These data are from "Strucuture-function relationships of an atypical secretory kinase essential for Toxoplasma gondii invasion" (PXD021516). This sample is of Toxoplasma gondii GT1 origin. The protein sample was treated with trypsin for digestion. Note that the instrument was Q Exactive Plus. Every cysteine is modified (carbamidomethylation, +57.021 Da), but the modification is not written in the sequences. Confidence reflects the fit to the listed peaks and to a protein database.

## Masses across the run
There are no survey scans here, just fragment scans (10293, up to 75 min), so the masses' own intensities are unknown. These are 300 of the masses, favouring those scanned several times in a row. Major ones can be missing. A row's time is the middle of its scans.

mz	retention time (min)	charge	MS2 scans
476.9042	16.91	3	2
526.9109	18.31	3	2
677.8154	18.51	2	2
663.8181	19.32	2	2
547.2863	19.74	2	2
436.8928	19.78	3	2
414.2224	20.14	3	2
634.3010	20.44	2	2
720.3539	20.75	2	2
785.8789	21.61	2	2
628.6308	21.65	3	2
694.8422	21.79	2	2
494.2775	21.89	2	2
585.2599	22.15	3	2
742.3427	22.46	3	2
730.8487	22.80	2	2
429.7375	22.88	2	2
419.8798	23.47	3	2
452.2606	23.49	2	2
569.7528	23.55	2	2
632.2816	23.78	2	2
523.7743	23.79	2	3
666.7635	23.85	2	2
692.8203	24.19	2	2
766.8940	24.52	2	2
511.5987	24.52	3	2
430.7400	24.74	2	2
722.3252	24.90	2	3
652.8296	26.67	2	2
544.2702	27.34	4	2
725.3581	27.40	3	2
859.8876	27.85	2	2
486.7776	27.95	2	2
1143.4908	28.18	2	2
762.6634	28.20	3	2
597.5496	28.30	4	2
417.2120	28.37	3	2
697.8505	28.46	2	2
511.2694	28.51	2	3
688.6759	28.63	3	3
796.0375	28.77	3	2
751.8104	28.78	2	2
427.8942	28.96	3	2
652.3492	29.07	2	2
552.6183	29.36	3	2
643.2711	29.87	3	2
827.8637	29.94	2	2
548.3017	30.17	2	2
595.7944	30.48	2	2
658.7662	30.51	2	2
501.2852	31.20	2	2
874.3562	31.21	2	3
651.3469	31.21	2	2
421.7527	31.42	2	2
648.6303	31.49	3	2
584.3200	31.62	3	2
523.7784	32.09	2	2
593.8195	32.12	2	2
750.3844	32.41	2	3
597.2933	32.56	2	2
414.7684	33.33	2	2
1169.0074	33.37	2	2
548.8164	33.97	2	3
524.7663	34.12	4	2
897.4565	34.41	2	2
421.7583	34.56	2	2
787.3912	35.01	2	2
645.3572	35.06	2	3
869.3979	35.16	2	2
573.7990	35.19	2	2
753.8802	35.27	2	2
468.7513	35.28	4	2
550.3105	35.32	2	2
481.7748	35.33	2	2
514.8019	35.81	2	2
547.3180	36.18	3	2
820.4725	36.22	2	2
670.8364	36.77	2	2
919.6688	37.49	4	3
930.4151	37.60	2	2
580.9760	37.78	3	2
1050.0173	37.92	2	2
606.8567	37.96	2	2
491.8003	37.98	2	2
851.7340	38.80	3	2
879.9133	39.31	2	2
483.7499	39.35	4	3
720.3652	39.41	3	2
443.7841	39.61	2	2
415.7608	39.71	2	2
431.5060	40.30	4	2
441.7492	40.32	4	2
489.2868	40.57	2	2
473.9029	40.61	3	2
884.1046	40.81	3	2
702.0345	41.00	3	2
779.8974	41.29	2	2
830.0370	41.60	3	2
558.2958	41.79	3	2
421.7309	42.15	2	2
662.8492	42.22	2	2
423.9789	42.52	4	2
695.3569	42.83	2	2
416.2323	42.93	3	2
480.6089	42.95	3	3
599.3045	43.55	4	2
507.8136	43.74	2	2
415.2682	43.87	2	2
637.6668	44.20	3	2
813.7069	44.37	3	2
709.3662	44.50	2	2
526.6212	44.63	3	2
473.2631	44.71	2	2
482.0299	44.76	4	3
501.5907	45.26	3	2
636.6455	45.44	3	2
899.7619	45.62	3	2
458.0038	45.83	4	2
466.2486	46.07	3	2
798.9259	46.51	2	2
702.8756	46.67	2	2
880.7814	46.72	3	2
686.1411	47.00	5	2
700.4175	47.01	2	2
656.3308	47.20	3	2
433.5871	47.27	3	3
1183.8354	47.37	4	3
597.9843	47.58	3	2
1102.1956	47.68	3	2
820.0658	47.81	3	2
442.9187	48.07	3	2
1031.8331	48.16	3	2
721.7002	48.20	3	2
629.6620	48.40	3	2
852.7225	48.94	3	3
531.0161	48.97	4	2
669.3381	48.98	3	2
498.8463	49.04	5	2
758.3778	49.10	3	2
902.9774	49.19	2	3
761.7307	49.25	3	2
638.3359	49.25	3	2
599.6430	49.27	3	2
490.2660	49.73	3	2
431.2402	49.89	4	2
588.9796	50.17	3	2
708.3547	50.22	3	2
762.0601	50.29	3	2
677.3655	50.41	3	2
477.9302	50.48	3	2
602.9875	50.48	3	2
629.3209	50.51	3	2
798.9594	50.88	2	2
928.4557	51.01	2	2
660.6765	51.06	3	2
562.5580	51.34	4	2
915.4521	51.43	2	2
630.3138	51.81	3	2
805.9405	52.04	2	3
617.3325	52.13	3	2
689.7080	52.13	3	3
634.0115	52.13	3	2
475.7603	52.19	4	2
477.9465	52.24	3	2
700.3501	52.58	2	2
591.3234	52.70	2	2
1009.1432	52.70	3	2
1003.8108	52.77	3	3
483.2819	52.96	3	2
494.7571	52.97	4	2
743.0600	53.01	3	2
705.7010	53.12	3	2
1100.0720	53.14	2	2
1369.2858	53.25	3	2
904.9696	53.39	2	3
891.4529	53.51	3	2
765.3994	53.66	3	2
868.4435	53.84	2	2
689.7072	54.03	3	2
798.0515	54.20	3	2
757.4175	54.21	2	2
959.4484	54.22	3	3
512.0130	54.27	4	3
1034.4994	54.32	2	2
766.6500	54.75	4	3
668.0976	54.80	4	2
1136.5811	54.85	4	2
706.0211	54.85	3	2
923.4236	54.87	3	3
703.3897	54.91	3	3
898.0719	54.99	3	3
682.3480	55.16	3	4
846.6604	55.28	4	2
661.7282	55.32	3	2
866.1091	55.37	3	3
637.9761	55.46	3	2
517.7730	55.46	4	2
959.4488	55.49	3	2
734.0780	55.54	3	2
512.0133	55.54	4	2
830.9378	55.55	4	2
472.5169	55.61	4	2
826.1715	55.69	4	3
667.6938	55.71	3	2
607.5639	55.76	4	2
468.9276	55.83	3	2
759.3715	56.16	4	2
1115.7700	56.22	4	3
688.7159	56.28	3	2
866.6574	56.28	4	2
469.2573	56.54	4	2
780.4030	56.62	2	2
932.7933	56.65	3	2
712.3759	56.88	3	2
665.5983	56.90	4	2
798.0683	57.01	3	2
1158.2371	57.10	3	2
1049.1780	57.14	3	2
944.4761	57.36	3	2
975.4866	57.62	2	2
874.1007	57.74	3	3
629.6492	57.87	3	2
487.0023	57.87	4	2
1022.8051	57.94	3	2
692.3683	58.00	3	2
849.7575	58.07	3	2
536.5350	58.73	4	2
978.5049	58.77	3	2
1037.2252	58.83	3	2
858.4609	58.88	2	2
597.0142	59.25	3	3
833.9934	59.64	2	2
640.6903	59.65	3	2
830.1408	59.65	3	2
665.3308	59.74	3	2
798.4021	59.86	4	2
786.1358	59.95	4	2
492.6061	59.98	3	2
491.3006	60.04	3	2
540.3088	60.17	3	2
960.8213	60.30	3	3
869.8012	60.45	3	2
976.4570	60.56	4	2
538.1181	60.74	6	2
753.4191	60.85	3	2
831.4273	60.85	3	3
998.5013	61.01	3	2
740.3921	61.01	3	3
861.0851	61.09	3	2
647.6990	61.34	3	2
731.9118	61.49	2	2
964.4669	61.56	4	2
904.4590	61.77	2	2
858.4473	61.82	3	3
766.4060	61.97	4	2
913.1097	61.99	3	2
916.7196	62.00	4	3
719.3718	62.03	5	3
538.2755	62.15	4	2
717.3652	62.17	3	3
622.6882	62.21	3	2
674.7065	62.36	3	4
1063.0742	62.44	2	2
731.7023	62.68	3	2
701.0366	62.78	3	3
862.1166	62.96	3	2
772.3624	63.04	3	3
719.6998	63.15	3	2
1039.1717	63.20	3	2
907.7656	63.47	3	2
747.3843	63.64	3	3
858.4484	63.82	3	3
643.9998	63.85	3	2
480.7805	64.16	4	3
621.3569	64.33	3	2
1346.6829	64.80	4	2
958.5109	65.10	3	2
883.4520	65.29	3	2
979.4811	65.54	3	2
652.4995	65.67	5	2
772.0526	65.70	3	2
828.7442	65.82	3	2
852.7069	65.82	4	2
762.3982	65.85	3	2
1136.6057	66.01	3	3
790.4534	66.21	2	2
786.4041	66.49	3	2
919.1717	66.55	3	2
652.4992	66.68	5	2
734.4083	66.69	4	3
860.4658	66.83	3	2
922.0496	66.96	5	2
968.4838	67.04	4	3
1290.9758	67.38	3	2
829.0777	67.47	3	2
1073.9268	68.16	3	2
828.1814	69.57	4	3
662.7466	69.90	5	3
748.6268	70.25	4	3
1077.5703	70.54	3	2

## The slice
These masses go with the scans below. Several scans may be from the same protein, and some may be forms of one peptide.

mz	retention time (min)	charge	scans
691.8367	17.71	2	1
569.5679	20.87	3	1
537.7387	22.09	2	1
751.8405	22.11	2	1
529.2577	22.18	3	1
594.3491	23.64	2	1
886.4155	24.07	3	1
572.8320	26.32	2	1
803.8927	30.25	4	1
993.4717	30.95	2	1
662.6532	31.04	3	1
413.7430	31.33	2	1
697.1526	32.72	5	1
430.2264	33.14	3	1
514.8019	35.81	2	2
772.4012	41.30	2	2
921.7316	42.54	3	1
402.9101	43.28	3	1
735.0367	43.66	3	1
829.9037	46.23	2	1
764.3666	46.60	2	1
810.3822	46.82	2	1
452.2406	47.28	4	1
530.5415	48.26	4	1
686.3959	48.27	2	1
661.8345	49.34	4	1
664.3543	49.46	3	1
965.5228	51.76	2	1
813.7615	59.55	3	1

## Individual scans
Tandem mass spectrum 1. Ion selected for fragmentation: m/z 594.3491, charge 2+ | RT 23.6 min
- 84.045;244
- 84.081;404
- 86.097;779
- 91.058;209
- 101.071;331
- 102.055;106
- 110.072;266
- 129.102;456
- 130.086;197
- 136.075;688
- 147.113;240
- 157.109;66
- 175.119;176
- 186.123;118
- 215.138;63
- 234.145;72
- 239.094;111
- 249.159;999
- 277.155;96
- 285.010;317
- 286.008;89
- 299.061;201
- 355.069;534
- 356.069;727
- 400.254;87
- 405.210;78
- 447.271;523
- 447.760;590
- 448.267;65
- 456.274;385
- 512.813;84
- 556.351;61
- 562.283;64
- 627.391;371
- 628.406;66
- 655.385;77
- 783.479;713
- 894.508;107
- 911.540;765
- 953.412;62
Call: YIQGVARPGVK
Reliability: near certain
Fragment assignments:
a2: 249.159
L/I immonium: 86.097
y9: 911.540
y8: 783.479
Y immonium: 136.075
y9-NH3(2+): 447.760
y1-H2O: 129.102
K-NH3 immonium: 84.081
y9(2+): 456.274
y6: 627.391
Q immonium: 101.071
Q-NH3 immonium: 84.045
y1: 147.113
y1-NH3: 130.086
y9-NH3: 894.508
b2: 277.155
y4: 400.254
y10(2+): 512.813
b3: 405.210
y5: 556.351

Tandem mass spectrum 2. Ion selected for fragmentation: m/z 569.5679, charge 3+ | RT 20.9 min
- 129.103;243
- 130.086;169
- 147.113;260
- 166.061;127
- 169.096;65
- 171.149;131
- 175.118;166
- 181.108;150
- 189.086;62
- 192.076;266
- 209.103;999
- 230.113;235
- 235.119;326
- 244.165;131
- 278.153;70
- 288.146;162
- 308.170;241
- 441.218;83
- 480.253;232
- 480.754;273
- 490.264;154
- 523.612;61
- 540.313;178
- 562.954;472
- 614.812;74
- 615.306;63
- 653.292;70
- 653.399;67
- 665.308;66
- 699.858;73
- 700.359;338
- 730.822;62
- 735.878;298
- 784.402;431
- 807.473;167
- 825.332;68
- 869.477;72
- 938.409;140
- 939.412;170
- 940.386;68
Call: AHVSEENDCSHYMK
Reliability: near certain
Fragment assignments:
b2: 209.103
y1: 147.113
y1-H2O: 129.103
b3: 308.170
y1-NH3: 130.086
a2: 181.108
y3: 441.218
b6: 653.292
y2: 278.153
y6: 825.332
y5: 665.308

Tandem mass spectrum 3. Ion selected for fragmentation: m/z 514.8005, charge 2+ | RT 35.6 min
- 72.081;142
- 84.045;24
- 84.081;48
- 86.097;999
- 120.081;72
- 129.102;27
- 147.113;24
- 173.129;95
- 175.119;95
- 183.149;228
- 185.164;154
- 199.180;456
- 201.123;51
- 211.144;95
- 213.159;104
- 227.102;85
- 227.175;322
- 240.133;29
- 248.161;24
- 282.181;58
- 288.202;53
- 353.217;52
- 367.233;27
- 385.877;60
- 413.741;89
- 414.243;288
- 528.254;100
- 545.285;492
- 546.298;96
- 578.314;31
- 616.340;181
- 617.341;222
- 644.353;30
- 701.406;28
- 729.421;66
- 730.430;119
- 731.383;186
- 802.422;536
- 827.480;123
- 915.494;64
Call: ILASVPLCR
Reliability: near certain
Fragment assignments:
L/I immonium: 86.097
y7: 802.422
y4: 545.285
a2: 199.180
b2: 227.175
internal PL-CO: 183.149
y6: 731.383
V immonium: 72.081
y4-NH3: 528.254
internal PL: 211.144
y1: 175.119
y5: 644.353
b4-H2O: 367.233

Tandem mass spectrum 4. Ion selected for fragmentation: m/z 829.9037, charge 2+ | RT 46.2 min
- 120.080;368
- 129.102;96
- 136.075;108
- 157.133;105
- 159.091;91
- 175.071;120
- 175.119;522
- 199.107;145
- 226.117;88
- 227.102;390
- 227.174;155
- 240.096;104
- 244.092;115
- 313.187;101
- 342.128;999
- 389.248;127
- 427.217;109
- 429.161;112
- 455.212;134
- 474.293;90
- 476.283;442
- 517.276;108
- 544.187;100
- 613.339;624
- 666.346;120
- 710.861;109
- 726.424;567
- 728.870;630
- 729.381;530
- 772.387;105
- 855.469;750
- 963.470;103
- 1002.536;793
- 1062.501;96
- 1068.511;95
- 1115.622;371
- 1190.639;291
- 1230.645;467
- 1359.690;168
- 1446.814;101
Call: DSPEDLFELHSTLR
Reliability: near certain
Fragment assignments:
internal PED: 342.128
y8: 1002.536
y7: 855.469
y12(2+): 728.870
y5: 613.339
y6: 726.424
y1: 175.119
y10: 1230.645
y4: 476.283
internal PE: 227.102
y9: 1115.622
F immonium: 120.080
y11: 1359.690
internal PE-CO: 199.107
internal PEDL: 455.212
y3: 389.248
a2: 175.071
b4: 429.161
y13(2+): 772.387
b5: 544.187

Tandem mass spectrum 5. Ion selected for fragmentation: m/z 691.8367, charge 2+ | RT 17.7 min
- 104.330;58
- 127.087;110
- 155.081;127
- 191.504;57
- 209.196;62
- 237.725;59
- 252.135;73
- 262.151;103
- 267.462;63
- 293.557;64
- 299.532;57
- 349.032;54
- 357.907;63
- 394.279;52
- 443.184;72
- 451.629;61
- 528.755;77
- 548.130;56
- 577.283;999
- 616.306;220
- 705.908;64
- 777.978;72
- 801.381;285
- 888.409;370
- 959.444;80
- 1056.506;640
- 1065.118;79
Call: TAGPPASGGAPQESR
Reliability: near certain
Fragment assignments:
y12(2+): 577.283
y11: 1056.506
y9: 888.409
y8: 801.381
y5: 616.306
b2-H2O: 155.081
y2: 262.151
y10: 959.444
y11(2+): 528.755
internal GPP: 252.135

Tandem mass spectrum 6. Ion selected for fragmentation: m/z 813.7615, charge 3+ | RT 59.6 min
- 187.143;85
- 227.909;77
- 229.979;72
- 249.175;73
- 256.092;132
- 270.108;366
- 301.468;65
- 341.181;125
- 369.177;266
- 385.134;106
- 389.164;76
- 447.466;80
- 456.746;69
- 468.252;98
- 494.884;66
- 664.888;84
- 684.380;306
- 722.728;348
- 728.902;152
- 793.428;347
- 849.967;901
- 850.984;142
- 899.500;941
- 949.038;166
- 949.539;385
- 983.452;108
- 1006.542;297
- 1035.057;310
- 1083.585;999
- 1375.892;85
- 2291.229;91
Call: GTDPGDVVIEELFNRIPQANVR
Reliability: very likely
Fragment assignments:
y19(2+): 1083.585
y15(2+): 899.500
y14(2+): 849.967
internal DPG: 270.108
y19(3+): 722.728
y13(2+): 793.428
y18(2+): 1035.057
y6: 684.380
y17(2+): 1006.542
internal PGDV: 369.177
y16(2+): 949.038
y12(2+): 728.902
b3-H2O: 256.092
b10: 983.452
internal DPGD: 385.134

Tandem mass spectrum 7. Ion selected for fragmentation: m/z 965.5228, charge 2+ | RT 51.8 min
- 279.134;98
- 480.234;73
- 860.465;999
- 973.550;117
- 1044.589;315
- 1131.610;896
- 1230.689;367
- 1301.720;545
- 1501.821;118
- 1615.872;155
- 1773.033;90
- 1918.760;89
Call: GASVNSLAVSAIPSVFSAPR
Reliability: very likely
Fragment assignments:
y8: 860.465
y11: 1131.610
y13: 1301.720
y12: 1230.689
y10: 1044.589
y16: 1615.872
y15: 1501.821
y9: 973.550

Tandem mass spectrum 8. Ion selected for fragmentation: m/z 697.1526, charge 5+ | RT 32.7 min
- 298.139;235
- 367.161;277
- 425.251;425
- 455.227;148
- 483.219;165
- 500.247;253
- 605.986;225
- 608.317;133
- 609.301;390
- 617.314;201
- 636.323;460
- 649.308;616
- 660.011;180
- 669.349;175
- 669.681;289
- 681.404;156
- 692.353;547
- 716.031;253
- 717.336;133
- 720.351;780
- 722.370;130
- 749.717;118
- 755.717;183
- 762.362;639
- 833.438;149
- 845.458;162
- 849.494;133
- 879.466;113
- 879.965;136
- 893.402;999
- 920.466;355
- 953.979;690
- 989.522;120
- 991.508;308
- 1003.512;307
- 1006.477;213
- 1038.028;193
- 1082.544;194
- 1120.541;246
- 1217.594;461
Call: IRKPGEPAPSTRPSGSACGVSATPEASLASQESAK
Reliability: very likely
Fragment assignments:
y7: 720.351
b19(2+): 953.979
y6: 649.308
y12: 1217.594
b19(3+): 636.323
b8(2+): 425.251
y12(2+): 609.301
y9: 920.466
y10: 991.508
b20(2+): 1003.512
b20(3+) iso1: 669.681
y11: 1120.541
internal EPA: 298.139
b18(3+): 617.314
b22(2+): 1082.544
b21-H2O(2+): 1038.028
b23(3+): 755.717
b20(3+): 669.349
b17(2+): 845.458
b6: 681.404
y8: 833.438
b8: 849.494

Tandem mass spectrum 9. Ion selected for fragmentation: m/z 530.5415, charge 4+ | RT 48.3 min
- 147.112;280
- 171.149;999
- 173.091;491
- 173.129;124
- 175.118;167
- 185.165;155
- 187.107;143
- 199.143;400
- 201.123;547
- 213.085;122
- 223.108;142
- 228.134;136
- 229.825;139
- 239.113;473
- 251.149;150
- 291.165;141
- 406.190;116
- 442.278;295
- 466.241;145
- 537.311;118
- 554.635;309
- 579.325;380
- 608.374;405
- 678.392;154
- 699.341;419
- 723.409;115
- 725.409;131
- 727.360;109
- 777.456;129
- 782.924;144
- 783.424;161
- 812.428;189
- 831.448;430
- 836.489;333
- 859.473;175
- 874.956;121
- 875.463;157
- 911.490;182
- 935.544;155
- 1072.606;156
Call: VVTASPDTYLHVIDYGLKK
Reliability: near certain
Fragment assignments:
a2: 171.149
internal VT: 201.123
internal TA: 173.091
y14(2+): 831.448
y5: 608.374
b2: 199.143
y7: 836.489
y14(3+): 554.635
y1: 147.112
y13(2+) iso1: 783.424
y15(2+) iso1: 875.463
y9: 1072.606
y8: 935.544
internal LH: 251.149
y13(2+): 782.924
y12(2+): 725.409
internal VT-CO: 173.129
internal PD: 213.085
y15(2+): 874.956
b6-H2O: 537.311
y6: 723.409

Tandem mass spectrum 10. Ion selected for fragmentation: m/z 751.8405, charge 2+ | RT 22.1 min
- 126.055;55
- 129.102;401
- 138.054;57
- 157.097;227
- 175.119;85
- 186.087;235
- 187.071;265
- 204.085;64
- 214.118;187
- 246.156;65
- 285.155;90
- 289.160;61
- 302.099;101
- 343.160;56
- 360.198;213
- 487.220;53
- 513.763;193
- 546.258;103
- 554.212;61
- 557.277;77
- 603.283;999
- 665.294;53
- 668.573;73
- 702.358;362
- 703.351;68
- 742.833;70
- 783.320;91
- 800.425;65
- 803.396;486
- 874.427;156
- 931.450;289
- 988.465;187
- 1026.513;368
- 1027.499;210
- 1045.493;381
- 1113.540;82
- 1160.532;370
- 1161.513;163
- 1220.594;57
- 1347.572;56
Call: GVGEDGGGATVGGEAGGR
Reliability: very likely
Fragment assignments:
y7: 603.283
y9: 803.396
a2: 129.102
y13: 1045.493
y14: 1160.532
y8: 702.358
y11: 931.450
internal GE: 187.071
internal GGA: 186.087
b2: 157.097
y4: 360.198
y13-H2O: 1027.499
y12: 988.465
b3: 214.118
y10: 874.427
y6: 546.258
internal GED: 302.099
b10-H2O: 783.320
y1: 175.119
precursor-H2O(2+): 742.833
b7-H2O: 554.212
y3: 289.160
b4: 343.160
y16-NH3(2+): 665.294

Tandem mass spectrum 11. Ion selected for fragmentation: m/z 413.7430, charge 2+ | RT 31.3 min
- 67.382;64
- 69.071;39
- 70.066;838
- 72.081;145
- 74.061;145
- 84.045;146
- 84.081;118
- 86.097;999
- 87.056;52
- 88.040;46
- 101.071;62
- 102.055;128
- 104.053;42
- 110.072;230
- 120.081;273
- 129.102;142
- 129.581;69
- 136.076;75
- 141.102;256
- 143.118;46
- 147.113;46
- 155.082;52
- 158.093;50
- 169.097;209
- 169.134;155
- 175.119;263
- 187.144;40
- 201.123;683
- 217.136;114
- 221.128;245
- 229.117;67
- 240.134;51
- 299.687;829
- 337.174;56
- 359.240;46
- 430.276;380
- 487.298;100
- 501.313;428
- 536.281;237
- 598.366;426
Call: DIPAAALR
Reliability: near certain
Fragment assignments:
L/I immonium: 86.097
P immonium: 70.066
y6(2+): 299.687
a2: 201.123
y5: 501.313
y6: 598.366
y4: 430.276
y1: 175.119
internal PA-CO: 141.102
internal PA: 169.097
b2: 229.117
internal PAA: 240.134
y1-NH3: 158.093
a1: 88.040
y3: 359.240

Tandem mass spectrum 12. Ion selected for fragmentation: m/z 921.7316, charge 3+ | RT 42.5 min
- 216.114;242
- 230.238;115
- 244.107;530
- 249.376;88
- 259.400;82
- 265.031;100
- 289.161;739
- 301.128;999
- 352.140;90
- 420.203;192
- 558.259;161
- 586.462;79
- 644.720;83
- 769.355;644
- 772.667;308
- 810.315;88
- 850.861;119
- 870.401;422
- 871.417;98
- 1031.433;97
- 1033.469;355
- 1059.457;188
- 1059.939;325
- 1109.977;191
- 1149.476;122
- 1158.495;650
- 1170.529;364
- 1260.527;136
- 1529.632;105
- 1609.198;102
Call: GWGFPTGCSLNNCAAHYTPNPGDNR
Reliability: near certain
Fragment assignments:
b3: 301.128
y2: 289.161
y21(2+): 1158.495
y7: 769.355
b2: 244.107
y8: 870.401
y10: 1170.529
y9: 1033.469
a2: 216.114
y20(2+): 1109.977
y19(2+): 1059.457
y5: 558.259
y23(2+): 1260.527
y21-H2O(2+): 1149.476
y15(2+): 850.861

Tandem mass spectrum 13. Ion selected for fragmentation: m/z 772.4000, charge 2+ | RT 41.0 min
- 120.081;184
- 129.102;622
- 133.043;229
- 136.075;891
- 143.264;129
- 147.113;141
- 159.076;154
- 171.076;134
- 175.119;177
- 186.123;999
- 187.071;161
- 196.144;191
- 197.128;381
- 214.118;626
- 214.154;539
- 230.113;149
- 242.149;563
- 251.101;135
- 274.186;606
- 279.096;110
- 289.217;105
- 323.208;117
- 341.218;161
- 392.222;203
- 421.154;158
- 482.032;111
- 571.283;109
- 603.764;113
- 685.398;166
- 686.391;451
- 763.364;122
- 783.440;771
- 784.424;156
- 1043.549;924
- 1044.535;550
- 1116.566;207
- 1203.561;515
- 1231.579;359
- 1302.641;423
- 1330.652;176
Call: QIVCPYPPLSDVR
Reliability: near certain
Fragment assignments:
y9: 1043.549
Y immonium: 136.075
y7: 783.440
y2: 274.186
b2: 242.149
a2: 214.154
y10: 1203.561
y6: 686.391
y11: 1302.641
C(cam) immonium: 133.043
y7(2+): 392.222
y1: 175.119
b3: 341.218
internal CPY: 421.154
b3-H2O: 323.208

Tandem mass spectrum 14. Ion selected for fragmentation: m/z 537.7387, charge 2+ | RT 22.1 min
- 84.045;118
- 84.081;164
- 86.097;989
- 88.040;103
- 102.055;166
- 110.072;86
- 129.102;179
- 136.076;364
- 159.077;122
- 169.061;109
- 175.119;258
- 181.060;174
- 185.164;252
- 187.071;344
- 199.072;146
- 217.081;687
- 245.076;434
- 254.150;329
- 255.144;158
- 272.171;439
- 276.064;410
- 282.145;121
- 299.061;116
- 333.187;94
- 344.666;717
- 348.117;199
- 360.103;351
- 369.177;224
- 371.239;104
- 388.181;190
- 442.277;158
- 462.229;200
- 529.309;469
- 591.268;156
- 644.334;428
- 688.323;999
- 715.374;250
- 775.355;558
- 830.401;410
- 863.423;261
Call: DEDADSAVPR
Reliability: near certain
Fragment assignments:
a2: 217.081
y5: 529.309
y2: 272.171
b2: 245.076
y6: 644.334
y8: 830.401
b3: 360.103
y1: 175.119
y7: 715.374
E immonium: 102.055
y2-NH3: 255.144
y4: 442.277
E-H2O immonium: 84.045
y3: 371.239
a1: 88.040
Probable co-eluting peptide: EGISPEEASR [z=2] - b2 187.071, y3 333.187, y4 462.229, y6 688.323, y7 775.355

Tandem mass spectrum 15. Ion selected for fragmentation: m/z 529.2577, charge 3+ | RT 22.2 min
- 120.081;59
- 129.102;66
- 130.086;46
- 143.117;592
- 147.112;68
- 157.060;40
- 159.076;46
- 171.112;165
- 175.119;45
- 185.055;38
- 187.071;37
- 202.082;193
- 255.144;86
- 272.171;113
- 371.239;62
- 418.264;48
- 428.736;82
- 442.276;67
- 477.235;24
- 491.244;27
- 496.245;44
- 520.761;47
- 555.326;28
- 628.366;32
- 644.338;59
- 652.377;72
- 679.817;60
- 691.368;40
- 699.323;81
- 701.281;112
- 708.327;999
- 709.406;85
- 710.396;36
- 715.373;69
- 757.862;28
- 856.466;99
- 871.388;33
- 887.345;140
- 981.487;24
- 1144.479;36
Compared with scan 14, the neutral mass is about 511.29 Da heavier. Recurring here: that scan's y1, y2, y3, y4, y6 and y7. Shifted by that mass: scan 14's b3 to 871.388 (b9 here).
Call: AVGGARDEDADSAVPR
Reliability: near certain
Fragment assignments:
y14(2+): 708.327
a2: 143.117
b2: 171.112
y2: 272.171
y2-NH3: 255.144
y14-H2O(2+): 699.323
y7: 715.373
y4: 442.276
y3: 371.239
y13(2+): 679.817
y6: 644.338
internal SA: 159.076
y1: 175.119
internal DA: 187.071
b12: 1144.479
b9: 871.388
y15(2+): 757.862

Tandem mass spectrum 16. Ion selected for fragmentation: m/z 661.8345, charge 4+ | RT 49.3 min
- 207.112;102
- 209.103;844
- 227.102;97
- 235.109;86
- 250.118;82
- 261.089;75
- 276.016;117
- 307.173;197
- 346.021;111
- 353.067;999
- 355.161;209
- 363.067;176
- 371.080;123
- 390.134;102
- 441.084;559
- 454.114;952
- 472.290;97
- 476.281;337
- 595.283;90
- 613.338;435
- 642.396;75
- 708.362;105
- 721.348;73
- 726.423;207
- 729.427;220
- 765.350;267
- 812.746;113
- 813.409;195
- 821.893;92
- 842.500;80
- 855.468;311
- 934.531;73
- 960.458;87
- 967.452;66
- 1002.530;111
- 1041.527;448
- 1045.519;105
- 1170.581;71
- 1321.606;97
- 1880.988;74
Against scan 4, the neutral mass is about 985.52 Da heavier. Recurring here: that scan's y4, y5, y6, y7 and y8.
Call: HAPEQPGIRDSPEDLFELHSTLR
Reliability: very likely
Fragment assignments:
b2: 209.103
y18(2+): 1041.527
y5: 613.338
y4: 476.281
y7: 855.468
b14(2+): 765.350
internal PEQ: 355.161
y6: 726.423
y5(2+): 307.173
y21(3+): 812.746
y8: 1002.530
b15(2+): 821.893

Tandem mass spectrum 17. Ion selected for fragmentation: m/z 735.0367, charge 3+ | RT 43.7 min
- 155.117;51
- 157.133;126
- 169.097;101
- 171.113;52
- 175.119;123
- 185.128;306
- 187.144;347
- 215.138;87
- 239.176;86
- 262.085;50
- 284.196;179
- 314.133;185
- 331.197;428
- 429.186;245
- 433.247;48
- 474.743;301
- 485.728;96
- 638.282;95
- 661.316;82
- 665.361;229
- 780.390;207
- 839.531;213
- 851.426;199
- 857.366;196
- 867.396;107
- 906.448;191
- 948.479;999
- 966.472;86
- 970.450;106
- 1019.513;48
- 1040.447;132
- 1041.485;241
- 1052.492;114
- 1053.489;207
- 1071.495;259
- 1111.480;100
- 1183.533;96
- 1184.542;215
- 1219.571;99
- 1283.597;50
Call: TLPGSKDADADLAPADTFLER
Reliability: very likely
Fragment assignments:
y8: 948.479
a2: 187.144
internal LA: 185.128
y8(2+): 474.743
b11: 1071.495
y5: 665.361
b11-H2O: 1053.489
y6: 780.390
y7: 851.426
a3: 284.196
internal LA-CO: 157.133
y1: 175.119
internal AP: 169.097
b2: 215.138
y9: 1019.513

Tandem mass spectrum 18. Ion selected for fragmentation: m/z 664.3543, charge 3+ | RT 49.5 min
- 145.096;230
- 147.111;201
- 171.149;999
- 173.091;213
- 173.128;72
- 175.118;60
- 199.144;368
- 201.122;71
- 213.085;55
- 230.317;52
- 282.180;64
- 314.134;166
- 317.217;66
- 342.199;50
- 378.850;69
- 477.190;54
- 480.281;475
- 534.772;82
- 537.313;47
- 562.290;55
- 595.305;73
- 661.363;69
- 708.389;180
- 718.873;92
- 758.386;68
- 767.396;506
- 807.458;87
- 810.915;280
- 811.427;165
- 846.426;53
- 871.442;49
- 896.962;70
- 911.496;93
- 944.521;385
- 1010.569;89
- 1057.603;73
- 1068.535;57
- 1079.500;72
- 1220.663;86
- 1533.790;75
Relative to scan 9, this peptide measures about 128.10 Da lighter. Recurring here: scan 9's b2 and y1. Shifted by that mass: that scan's y5 to 480.281 (y4 here), y6 to 595.305 (y5 here), y7 to 708.389 (y6 here), y8 to 807.458 (y7 here), y9 to 944.521 (y8 here).
Call: VVTASPDTYLHVIDYGLK
Reliability: near certain
Fragment assignments:
a2: 171.149
y13(2+): 767.396
y4: 480.281
y8: 944.521
b2: 199.144
y14(2+): 810.915
internal TA-CO: 145.096
internal TA: 173.091
y1: 147.111
y6: 708.389
internal PDT: 314.134
y12(2+): 718.873
y7: 807.458
y10: 1220.663
y13: 1533.790
y5: 595.305
y9: 1057.603
internal VT-CO: 173.128
internal VT: 201.122
y16(2+): 896.962
y11(2+): 661.363
y13-H2O(2+): 758.386
y3: 317.217
b3-H2O: 282.180
internal PD: 213.085
y15(2+): 846.426

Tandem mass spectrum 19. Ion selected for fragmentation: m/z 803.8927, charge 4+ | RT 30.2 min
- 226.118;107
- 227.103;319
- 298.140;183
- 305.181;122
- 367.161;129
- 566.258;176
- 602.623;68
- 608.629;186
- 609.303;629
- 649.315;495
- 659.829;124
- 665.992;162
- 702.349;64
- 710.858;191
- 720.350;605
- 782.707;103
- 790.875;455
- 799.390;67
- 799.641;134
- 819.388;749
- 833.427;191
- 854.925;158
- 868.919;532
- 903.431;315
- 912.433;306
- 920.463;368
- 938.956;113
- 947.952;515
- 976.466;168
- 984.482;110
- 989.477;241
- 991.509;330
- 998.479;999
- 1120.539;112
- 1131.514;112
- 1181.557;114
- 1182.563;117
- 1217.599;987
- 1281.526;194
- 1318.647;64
Compared with scan 8, the neutral mass is about 269.18 Da lighter. Shared peaks include that scan's y6, y7, y8, y9, y10, y11, y12 and y12(2+). Moved by the same mass, divided by the ion's charge: that scan's b17(2+) to 710.858 (b15(2+) here), b19(2+) to 819.388 (b17(2+) here), b20(2+) to 868.919 (b18(2+) here), b22(2+) to 947.952 (b20(2+) here), b23(3+) to 665.992 (b21(3+) here).
Call: KPGEPAPSTRPSGSACGVSATPEASLASQESAK
Reliability: very likely
Fragment assignments:
b21(2+): 998.479
y12: 1217.599
b17(2+): 819.388
y12(2+): 609.303
y7: 720.350
b18(2+): 868.919
b20(2+): 947.952
y6: 649.315
b16(2+): 790.875
y9: 920.463
y10: 991.509
internal EP: 227.103
y9-NH3: 903.431
b19(2+): 912.433
b21-H2O(2+): 989.477
b15(2+): 710.858
y8: 833.427
b19(3+): 608.629
internal EPA: 298.140
b21(3+): 665.992
precursor-NH3(4+): 799.641
y13(2+): 659.829
y3: 305.181
b25-H2O(2+): 1181.557
b20-H2O(2+): 938.956
y11: 1120.539
precursor-H2O(4+): 799.390
y13: 1318.647
y7-H2O: 702.349

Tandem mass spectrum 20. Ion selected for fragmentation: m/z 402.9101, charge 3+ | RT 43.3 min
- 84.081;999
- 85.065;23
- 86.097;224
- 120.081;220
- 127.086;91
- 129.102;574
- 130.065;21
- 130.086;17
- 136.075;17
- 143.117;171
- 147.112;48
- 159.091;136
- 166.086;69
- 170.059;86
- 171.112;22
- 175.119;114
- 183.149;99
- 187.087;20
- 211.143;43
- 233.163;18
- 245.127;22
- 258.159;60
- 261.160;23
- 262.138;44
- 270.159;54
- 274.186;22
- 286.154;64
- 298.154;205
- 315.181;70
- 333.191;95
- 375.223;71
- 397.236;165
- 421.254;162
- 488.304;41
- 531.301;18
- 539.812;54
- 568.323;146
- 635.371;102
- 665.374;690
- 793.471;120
Call: KVWKPFFVR
Reliability: near certain
Fragment assignments:
K-NH3 immonium: 84.081
y5: 665.374
F immonium: 120.081
y6(2+): 397.236
y3: 421.254
y4: 568.323
W immonium: 159.091
y6: 793.471
y1: 175.119
y5(2+): 333.191
y8(2+): 539.812
b2-NH3: 211.143
y2: 274.186
y8-NH3(2+): 531.301

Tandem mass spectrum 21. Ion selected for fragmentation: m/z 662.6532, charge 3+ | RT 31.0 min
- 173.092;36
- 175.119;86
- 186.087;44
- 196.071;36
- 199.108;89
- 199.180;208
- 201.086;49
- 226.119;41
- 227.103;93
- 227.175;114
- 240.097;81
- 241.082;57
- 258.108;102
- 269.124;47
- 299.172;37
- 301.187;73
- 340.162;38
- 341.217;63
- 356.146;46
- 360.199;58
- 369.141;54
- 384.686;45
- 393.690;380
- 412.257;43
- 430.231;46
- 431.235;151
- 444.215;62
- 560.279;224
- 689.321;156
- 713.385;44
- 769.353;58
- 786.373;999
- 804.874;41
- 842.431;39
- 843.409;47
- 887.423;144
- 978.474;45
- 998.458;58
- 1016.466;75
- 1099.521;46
Call: LLNATAEEQETPEEAANR
Reliability: near certain
Fragment assignments:
y7: 786.373
y7(2+): 393.690
y5: 560.279
a2: 199.180
y6: 689.321
y4: 431.235
y8: 887.423
b2: 227.175
internal EQ: 258.108
internal PE: 227.103
internal TP: 199.108
y1: 175.119
internal EQ-H2O: 240.097
y9: 1016.466
b3: 341.217
y8(2+): 444.215
y3: 360.199
y7-NH3: 769.353
y9-H2O: 998.458
internal AE: 201.086
b10: 1099.521
internal PEE: 356.146
y7-H2O(2+): 384.686
internal NA: 186.087
b7: 713.385
b4: 412.257
b8: 842.431
internal LNA: 299.172
internal AT: 173.092

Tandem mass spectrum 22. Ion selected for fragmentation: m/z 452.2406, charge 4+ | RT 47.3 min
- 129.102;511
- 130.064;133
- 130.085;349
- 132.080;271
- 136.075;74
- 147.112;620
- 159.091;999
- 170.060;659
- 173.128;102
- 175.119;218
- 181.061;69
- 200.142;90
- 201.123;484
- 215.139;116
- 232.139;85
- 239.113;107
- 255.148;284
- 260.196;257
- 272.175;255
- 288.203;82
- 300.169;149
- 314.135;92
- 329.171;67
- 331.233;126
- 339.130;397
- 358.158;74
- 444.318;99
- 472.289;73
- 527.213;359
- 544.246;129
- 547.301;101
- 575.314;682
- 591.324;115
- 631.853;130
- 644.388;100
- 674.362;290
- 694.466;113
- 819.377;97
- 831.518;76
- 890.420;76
Call: WLEDLGCTHHLLALK
Reliability: near certain
Fragment assignments:
W immonium: 159.091
y10(2+): 575.314
y1: 147.112
y1-H2O: 129.102
y1-NH3: 130.085
y2: 260.196
a2: 272.175
b2: 300.169
y11(2+): 631.853
b4: 544.246
y3: 331.233
y6: 694.466
internal TH: 239.113
y4: 444.318
y7: 831.518
internal LED: 358.158

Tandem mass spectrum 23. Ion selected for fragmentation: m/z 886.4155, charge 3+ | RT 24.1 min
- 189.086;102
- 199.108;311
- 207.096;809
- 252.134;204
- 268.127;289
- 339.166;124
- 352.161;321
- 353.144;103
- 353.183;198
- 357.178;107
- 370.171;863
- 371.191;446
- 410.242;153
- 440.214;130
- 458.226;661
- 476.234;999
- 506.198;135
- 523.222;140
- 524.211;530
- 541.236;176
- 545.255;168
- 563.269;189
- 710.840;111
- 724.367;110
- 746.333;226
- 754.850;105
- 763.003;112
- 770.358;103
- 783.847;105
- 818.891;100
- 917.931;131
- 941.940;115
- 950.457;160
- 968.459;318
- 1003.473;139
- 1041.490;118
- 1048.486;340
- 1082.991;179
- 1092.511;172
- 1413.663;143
Call: GNPGTNPPSKSPESSATGGTGAAASPTATS
Reliability: toss-up
Fragment assignments:
y5: 476.234
internal NPGT: 370.171
y2: 207.096
y5-H2O: 458.226
b6-NH3: 524.211
internal PTAT: 371.191
y13: 1048.486
internal PT: 199.108
b16-NH3(2+): 746.333
y6: 563.269
b25-NH3(2+): 1082.991
b6: 541.236
y6-H2O: 545.255
b10: 950.457
internal PPSK: 410.242
b6-H2O: 523.222
b23-H2O(2+): 1003.473
internal ASPT: 357.178
b16(2+): 754.850
y2-H2O: 189.086

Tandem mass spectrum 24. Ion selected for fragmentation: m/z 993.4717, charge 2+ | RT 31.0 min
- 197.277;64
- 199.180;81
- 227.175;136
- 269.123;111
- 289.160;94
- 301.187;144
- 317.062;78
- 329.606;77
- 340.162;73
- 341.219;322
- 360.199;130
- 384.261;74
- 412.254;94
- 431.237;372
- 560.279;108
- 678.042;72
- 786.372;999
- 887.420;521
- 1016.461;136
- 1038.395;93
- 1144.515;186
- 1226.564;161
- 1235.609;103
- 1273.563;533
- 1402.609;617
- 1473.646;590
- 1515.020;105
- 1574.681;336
Same neutral mass as scan 21, at another charge and at about the same time. Recurring here: scan 21's b3, b4, y3, y4, y5, y7, y8 and y9.
Call: LLNATAEEQETPEEAANR
Reliability: near certain
Fragment assignments:
y7: 786.372
y12: 1402.609
y13: 1473.646
y11: 1273.563
y8: 887.420
y4: 431.237
y14: 1574.681
b3: 341.219
y10: 1144.515
y9: 1016.461
b2: 227.175
y3: 360.199
y5: 560.279
b4: 412.254
y2: 289.160
a2: 199.180
a4: 384.261

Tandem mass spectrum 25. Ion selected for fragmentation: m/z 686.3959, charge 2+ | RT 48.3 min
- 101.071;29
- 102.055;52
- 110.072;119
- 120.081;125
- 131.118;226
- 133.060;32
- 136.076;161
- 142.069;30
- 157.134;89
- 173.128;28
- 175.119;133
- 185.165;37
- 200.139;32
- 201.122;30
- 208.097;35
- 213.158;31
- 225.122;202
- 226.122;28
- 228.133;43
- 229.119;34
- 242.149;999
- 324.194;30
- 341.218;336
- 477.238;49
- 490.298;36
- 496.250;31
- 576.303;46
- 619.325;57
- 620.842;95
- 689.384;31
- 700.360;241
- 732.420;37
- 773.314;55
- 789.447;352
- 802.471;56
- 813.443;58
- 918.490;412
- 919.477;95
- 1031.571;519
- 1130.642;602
Call: IQVIEGLETLTR
Reliability: near certain
Fragment assignments:
b2: 242.149
y10: 1130.642
y9: 1031.571
y8: 918.490
y7: 789.447
b3: 341.218
b2-NH3: 225.122
y1: 175.119
E immonium: 102.055
internal QV: 228.133
internal VI-CO: 185.165
y6: 732.420
y4: 490.298
internal QV-CO: 200.139
internal VI: 213.158
b3-NH3: 324.194
Q immonium: 101.071

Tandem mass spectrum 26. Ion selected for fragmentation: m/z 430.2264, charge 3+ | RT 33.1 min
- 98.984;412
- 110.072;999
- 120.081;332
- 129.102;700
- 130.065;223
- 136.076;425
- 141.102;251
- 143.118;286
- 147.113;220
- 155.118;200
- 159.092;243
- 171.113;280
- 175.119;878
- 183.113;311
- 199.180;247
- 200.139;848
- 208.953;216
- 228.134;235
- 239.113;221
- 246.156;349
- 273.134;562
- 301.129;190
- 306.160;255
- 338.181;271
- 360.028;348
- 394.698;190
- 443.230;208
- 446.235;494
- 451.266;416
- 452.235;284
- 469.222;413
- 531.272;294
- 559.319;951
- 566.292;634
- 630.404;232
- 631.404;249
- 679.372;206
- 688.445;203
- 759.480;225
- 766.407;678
Call: NLTGHSIDLYR
Reliability: near certain
Fragment assignments:
H immonium: 110.072
y1: 175.119
a2: 200.139
y6: 766.407
y4: 566.292
Y immonium: 136.076
y3: 451.266
y9(2+): 531.272
y7(2+): 452.235
y2: 338.181
b2: 228.134
y7-H2O(2+): 443.230
y5: 679.372

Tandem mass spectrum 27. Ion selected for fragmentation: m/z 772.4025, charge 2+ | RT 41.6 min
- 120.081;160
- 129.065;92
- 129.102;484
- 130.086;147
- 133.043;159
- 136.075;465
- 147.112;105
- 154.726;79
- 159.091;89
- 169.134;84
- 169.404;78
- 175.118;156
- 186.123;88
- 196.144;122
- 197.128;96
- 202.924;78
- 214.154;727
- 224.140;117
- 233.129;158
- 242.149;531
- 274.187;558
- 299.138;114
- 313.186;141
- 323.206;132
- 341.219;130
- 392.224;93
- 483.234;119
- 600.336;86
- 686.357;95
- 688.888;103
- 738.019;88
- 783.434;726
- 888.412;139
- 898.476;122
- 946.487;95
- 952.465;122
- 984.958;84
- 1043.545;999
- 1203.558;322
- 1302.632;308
Same precursor as scan 13. Recurring here: scan 13's b2, b3, y1, y2, y7, y7(2+), y9 and y11.
Call: QIVCPYPPLSDVR
Reliability: near certain
Fragment assignments:
y9: 1043.545
a2: 214.154
y7: 783.434
y2: 274.187
b2: 242.149
Y immonium: 136.075
y11: 1302.632
C(cam) immonium: 133.043
y1: 175.118
b3-H2O: 323.206
b3: 341.219
b4-H2O: 483.234
b2-H2O: 224.140
y8: 946.487
y7(2+): 392.224

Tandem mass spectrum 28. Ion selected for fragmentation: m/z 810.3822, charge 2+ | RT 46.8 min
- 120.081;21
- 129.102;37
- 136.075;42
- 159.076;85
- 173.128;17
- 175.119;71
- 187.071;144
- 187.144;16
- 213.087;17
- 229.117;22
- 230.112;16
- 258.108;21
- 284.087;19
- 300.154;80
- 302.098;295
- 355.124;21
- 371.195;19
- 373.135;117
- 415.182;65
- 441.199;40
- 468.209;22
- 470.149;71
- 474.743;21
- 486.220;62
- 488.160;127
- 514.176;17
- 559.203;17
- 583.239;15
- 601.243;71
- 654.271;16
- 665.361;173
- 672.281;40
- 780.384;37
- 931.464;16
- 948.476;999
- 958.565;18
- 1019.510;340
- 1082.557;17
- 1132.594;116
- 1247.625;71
Against scan 17, the neutral mass is about 583.34 Da lighter. Recurring here: that scan's y1, y5, y6, y8, y8(2+) and y9. Shifted by that mass: scan 17's b11 to 488.160 (b5 here).
Call: DADADLAPADTFLER
Reliability: near certain
Fragment assignments:
y8: 948.476
y9: 1019.510
b3: 302.098
y5: 665.361
b2: 187.071
b5: 488.160
b4: 373.135
y10: 1132.594
a2: 159.076
internal ADL: 300.154
b6: 601.243
b5-H2O: 470.149
y1: 175.119
y11: 1247.625
internal DADL: 415.182
b7: 672.281
y6: 780.384
internal DL: 229.117
b4-H2O: 355.124
internal ADA: 258.108
F immonium: 120.081
y8(2+): 474.743
b3-H2O: 284.087
internal ADLA: 371.195
b7-H2O: 654.271
b6-H2O: 583.239

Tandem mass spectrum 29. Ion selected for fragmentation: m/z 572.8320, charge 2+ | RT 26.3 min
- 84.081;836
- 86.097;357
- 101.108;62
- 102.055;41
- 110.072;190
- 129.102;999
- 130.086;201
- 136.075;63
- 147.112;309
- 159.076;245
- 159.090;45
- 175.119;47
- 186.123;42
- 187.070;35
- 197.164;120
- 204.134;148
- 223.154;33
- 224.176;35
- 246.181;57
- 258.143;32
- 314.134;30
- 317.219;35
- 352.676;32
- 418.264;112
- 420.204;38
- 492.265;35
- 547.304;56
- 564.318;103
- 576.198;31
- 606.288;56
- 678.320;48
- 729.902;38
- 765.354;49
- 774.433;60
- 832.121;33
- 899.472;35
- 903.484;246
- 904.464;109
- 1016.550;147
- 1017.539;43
Call: KIENLETAVK
Reliability: near certain
Fragment assignments:
y1-H2O: 129.102
K-NH3 immonium: 84.081
L/I immonium: 86.097
y1: 147.112
y8: 903.484
y1-NH3: 130.086
y9: 1016.550
y4: 418.264
precursor-NH3(2+): 564.318
a1: 101.108
y7: 774.433
y2: 246.181
y5: 547.304
E immonium: 102.055
b2-H2O: 224.176
y3: 317.219
b8: 899.472

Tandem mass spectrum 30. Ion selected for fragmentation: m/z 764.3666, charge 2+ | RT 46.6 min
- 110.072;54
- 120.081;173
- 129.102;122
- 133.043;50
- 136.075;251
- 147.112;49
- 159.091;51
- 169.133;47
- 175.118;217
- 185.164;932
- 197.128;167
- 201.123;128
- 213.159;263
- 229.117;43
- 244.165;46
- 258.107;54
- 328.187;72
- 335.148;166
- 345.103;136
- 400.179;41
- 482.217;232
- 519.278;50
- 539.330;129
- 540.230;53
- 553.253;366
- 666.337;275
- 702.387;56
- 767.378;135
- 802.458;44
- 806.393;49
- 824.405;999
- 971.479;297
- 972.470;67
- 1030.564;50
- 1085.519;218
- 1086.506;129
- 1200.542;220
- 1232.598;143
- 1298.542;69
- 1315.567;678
Call: VIDDNFGTLAFCR
Reliability: near certain
Fragment assignments:
y7: 824.405
a2: 185.164
y11: 1315.567
y4: 553.253
y8: 971.479
y5: 666.337
b2: 213.159
y3: 482.217
y10: 1200.542
y9: 1085.519
y1: 175.118
F immonium: 120.081
y2: 335.148
internal DDN: 345.103
y6: 767.378
internal ID-CO: 201.123
b3: 328.187
y11-NH3: 1298.542
b5-NH3: 540.230
C(cam) immonium: 133.043
y7-H2O: 806.393
internal ID: 229.117

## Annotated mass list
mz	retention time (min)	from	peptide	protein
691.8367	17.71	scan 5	TAGPPASGGAPQESR	Leucine-rich repeat protein LRR1 (S7VW23)
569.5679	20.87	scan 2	AHVSEENDCSHYMK	Methionine aminopeptidase 2 (S7UI71)
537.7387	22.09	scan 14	DEDADSAVPR	Cyclic phosphodiesterase-like protein (S7V0M9)
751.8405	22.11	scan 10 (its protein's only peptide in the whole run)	GVGEDGGGATVGGEAGGR	Transmembrane protein (S7W219) (rests on one peptide)
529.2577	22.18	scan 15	AVGGARDEDADSAVPR	Cyclic phosphodiesterase-like protein (S7V0M9)
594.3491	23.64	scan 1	YIQGVARPGVK	Methionine aminopeptidase 2 (S7UI71)
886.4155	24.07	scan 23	GNPGTNPPSKSPESSATGGTGAAASPTATS (uncertain)	Formate/nitrite transporter protein (A0A125YSC6), if the peptide is right
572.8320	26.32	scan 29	KIENLETAVK	Leucine-rich repeat protein LRR1 (S7VW23)
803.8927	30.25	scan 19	KPGEPAPSTRPSGSACGVSATPEASLASQESAK	Cyclic phosphodiesterase-like protein (S7V0M9)
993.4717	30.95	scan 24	LLNATAEEQETPEEAANR	Cyclic phosphodiesterase-like protein (S7V0M9)
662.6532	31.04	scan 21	LLNATAEEQETPEEAANR	Cyclic phosphodiesterase-like protein (S7V0M9)
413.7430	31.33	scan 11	DIPAAALR	Rhoptry protein ROP8 (A0A125YM30)
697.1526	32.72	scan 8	IRKPGEPAPSTRPSGSACGVSATPEASLASQESAK	Cyclic phosphodiesterase-like protein (S7V0M9)
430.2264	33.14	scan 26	NLTGHSIDLYR	Methionine aminopeptidase 2 (S7UI71)
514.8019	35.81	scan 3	ILASVPLCR	Cyclic phosphodiesterase-like protein (S7V0M9)
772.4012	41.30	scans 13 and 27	QIVCPYPPLSDVR	Methionine aminopeptidase 2 (S7UI71)
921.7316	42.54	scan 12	GWGFPTGCSLNNCAAHYTPNPGDNR	Methionine aminopeptidase 2 (S7UI71)
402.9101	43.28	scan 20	KVWKPFFVR	Cyclic phosphodiesterase-like protein (S7V0M9)
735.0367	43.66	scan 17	TLPGSKDADADLAPADTFLER	Cyclic phosphodiesterase-like protein (S7V0M9)
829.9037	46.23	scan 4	DSPEDLFELHSTLR	Cyclic phosphodiesterase-like protein (S7V0M9)
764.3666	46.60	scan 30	VIDDNFGTLAFCR	Methionine aminopeptidase 2 (S7UI71)
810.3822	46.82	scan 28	DADADLAPADTFLER	Cyclic phosphodiesterase-like protein (S7V0M9)
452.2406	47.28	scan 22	WLEDLGCTHHLLALK	Methionine aminopeptidase 2 (S7UI71)
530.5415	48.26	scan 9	VVTASPDTYLHVIDYGLKK	Formate/nitrite transporter protein (A0A125YSC6)
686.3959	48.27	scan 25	IQVIEGLETLTR	Leucine-rich repeat protein LRR1 (S7VW23)
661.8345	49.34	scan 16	HAPEQPGIRDSPEDLFELHSTLR	Cyclic phosphodiesterase-like protein (S7V0M9)
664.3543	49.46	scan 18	VVTASPDTYLHVIDYGLK	Formate/nitrite transporter protein (A0A125YSC6)
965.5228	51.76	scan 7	GASVNSLAVSAIPSVFSAPR	Formate/nitrite transporter protein (A0A125YSC6)
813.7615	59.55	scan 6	GTDPGDVVIEELFNRIPQANVR	Rhoptry protein ROP8 (A0A125YM30)

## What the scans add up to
- Scans 1, 2, 12, 13, 22, 26, 27 and 30: 7 peptides of Methionine aminopeptidase 2 (TGGT1_305460, S7UI71). These scans cover residues 177-187, 211-235, 322-332, 374-387, 407-419, 421-435 and 441-453 of its 480 residues.
- Scans 3, 4, 8, 14, 15, 16, 17, 19, 20, 21, 24 and 28: 11 peptides of Cyclic phosphodiesterase-like protein (TGGT1_249780, S7V0M9). These scans cover residues 91-106, 110-118, 136-193, 236-274 and 314-322 of its 328 residues.
- Scans 5, 25 and 29: 3 peptides of Leucine-rich repeat protein LRR1 (TGGT1_267550, S7VW23). These scans cover residues 7-21, 134-143 and 154-165 of its 369 residues.
- Scans 6 and 11: 2 peptides of Rhoptry protein ROP8 (TGGT1_215775, A0A125YM30). These scans cover residues 169-176 and 207-228 of its 575 residues.
- Scans 7, 9 and 18: 3 peptides of Formate/nitrite transporter protein (TGGT1_209800, A0A125YSC6). These scans cover residues 2-20 and 294-313 of its 412 residues. Scan 23 may belong here too.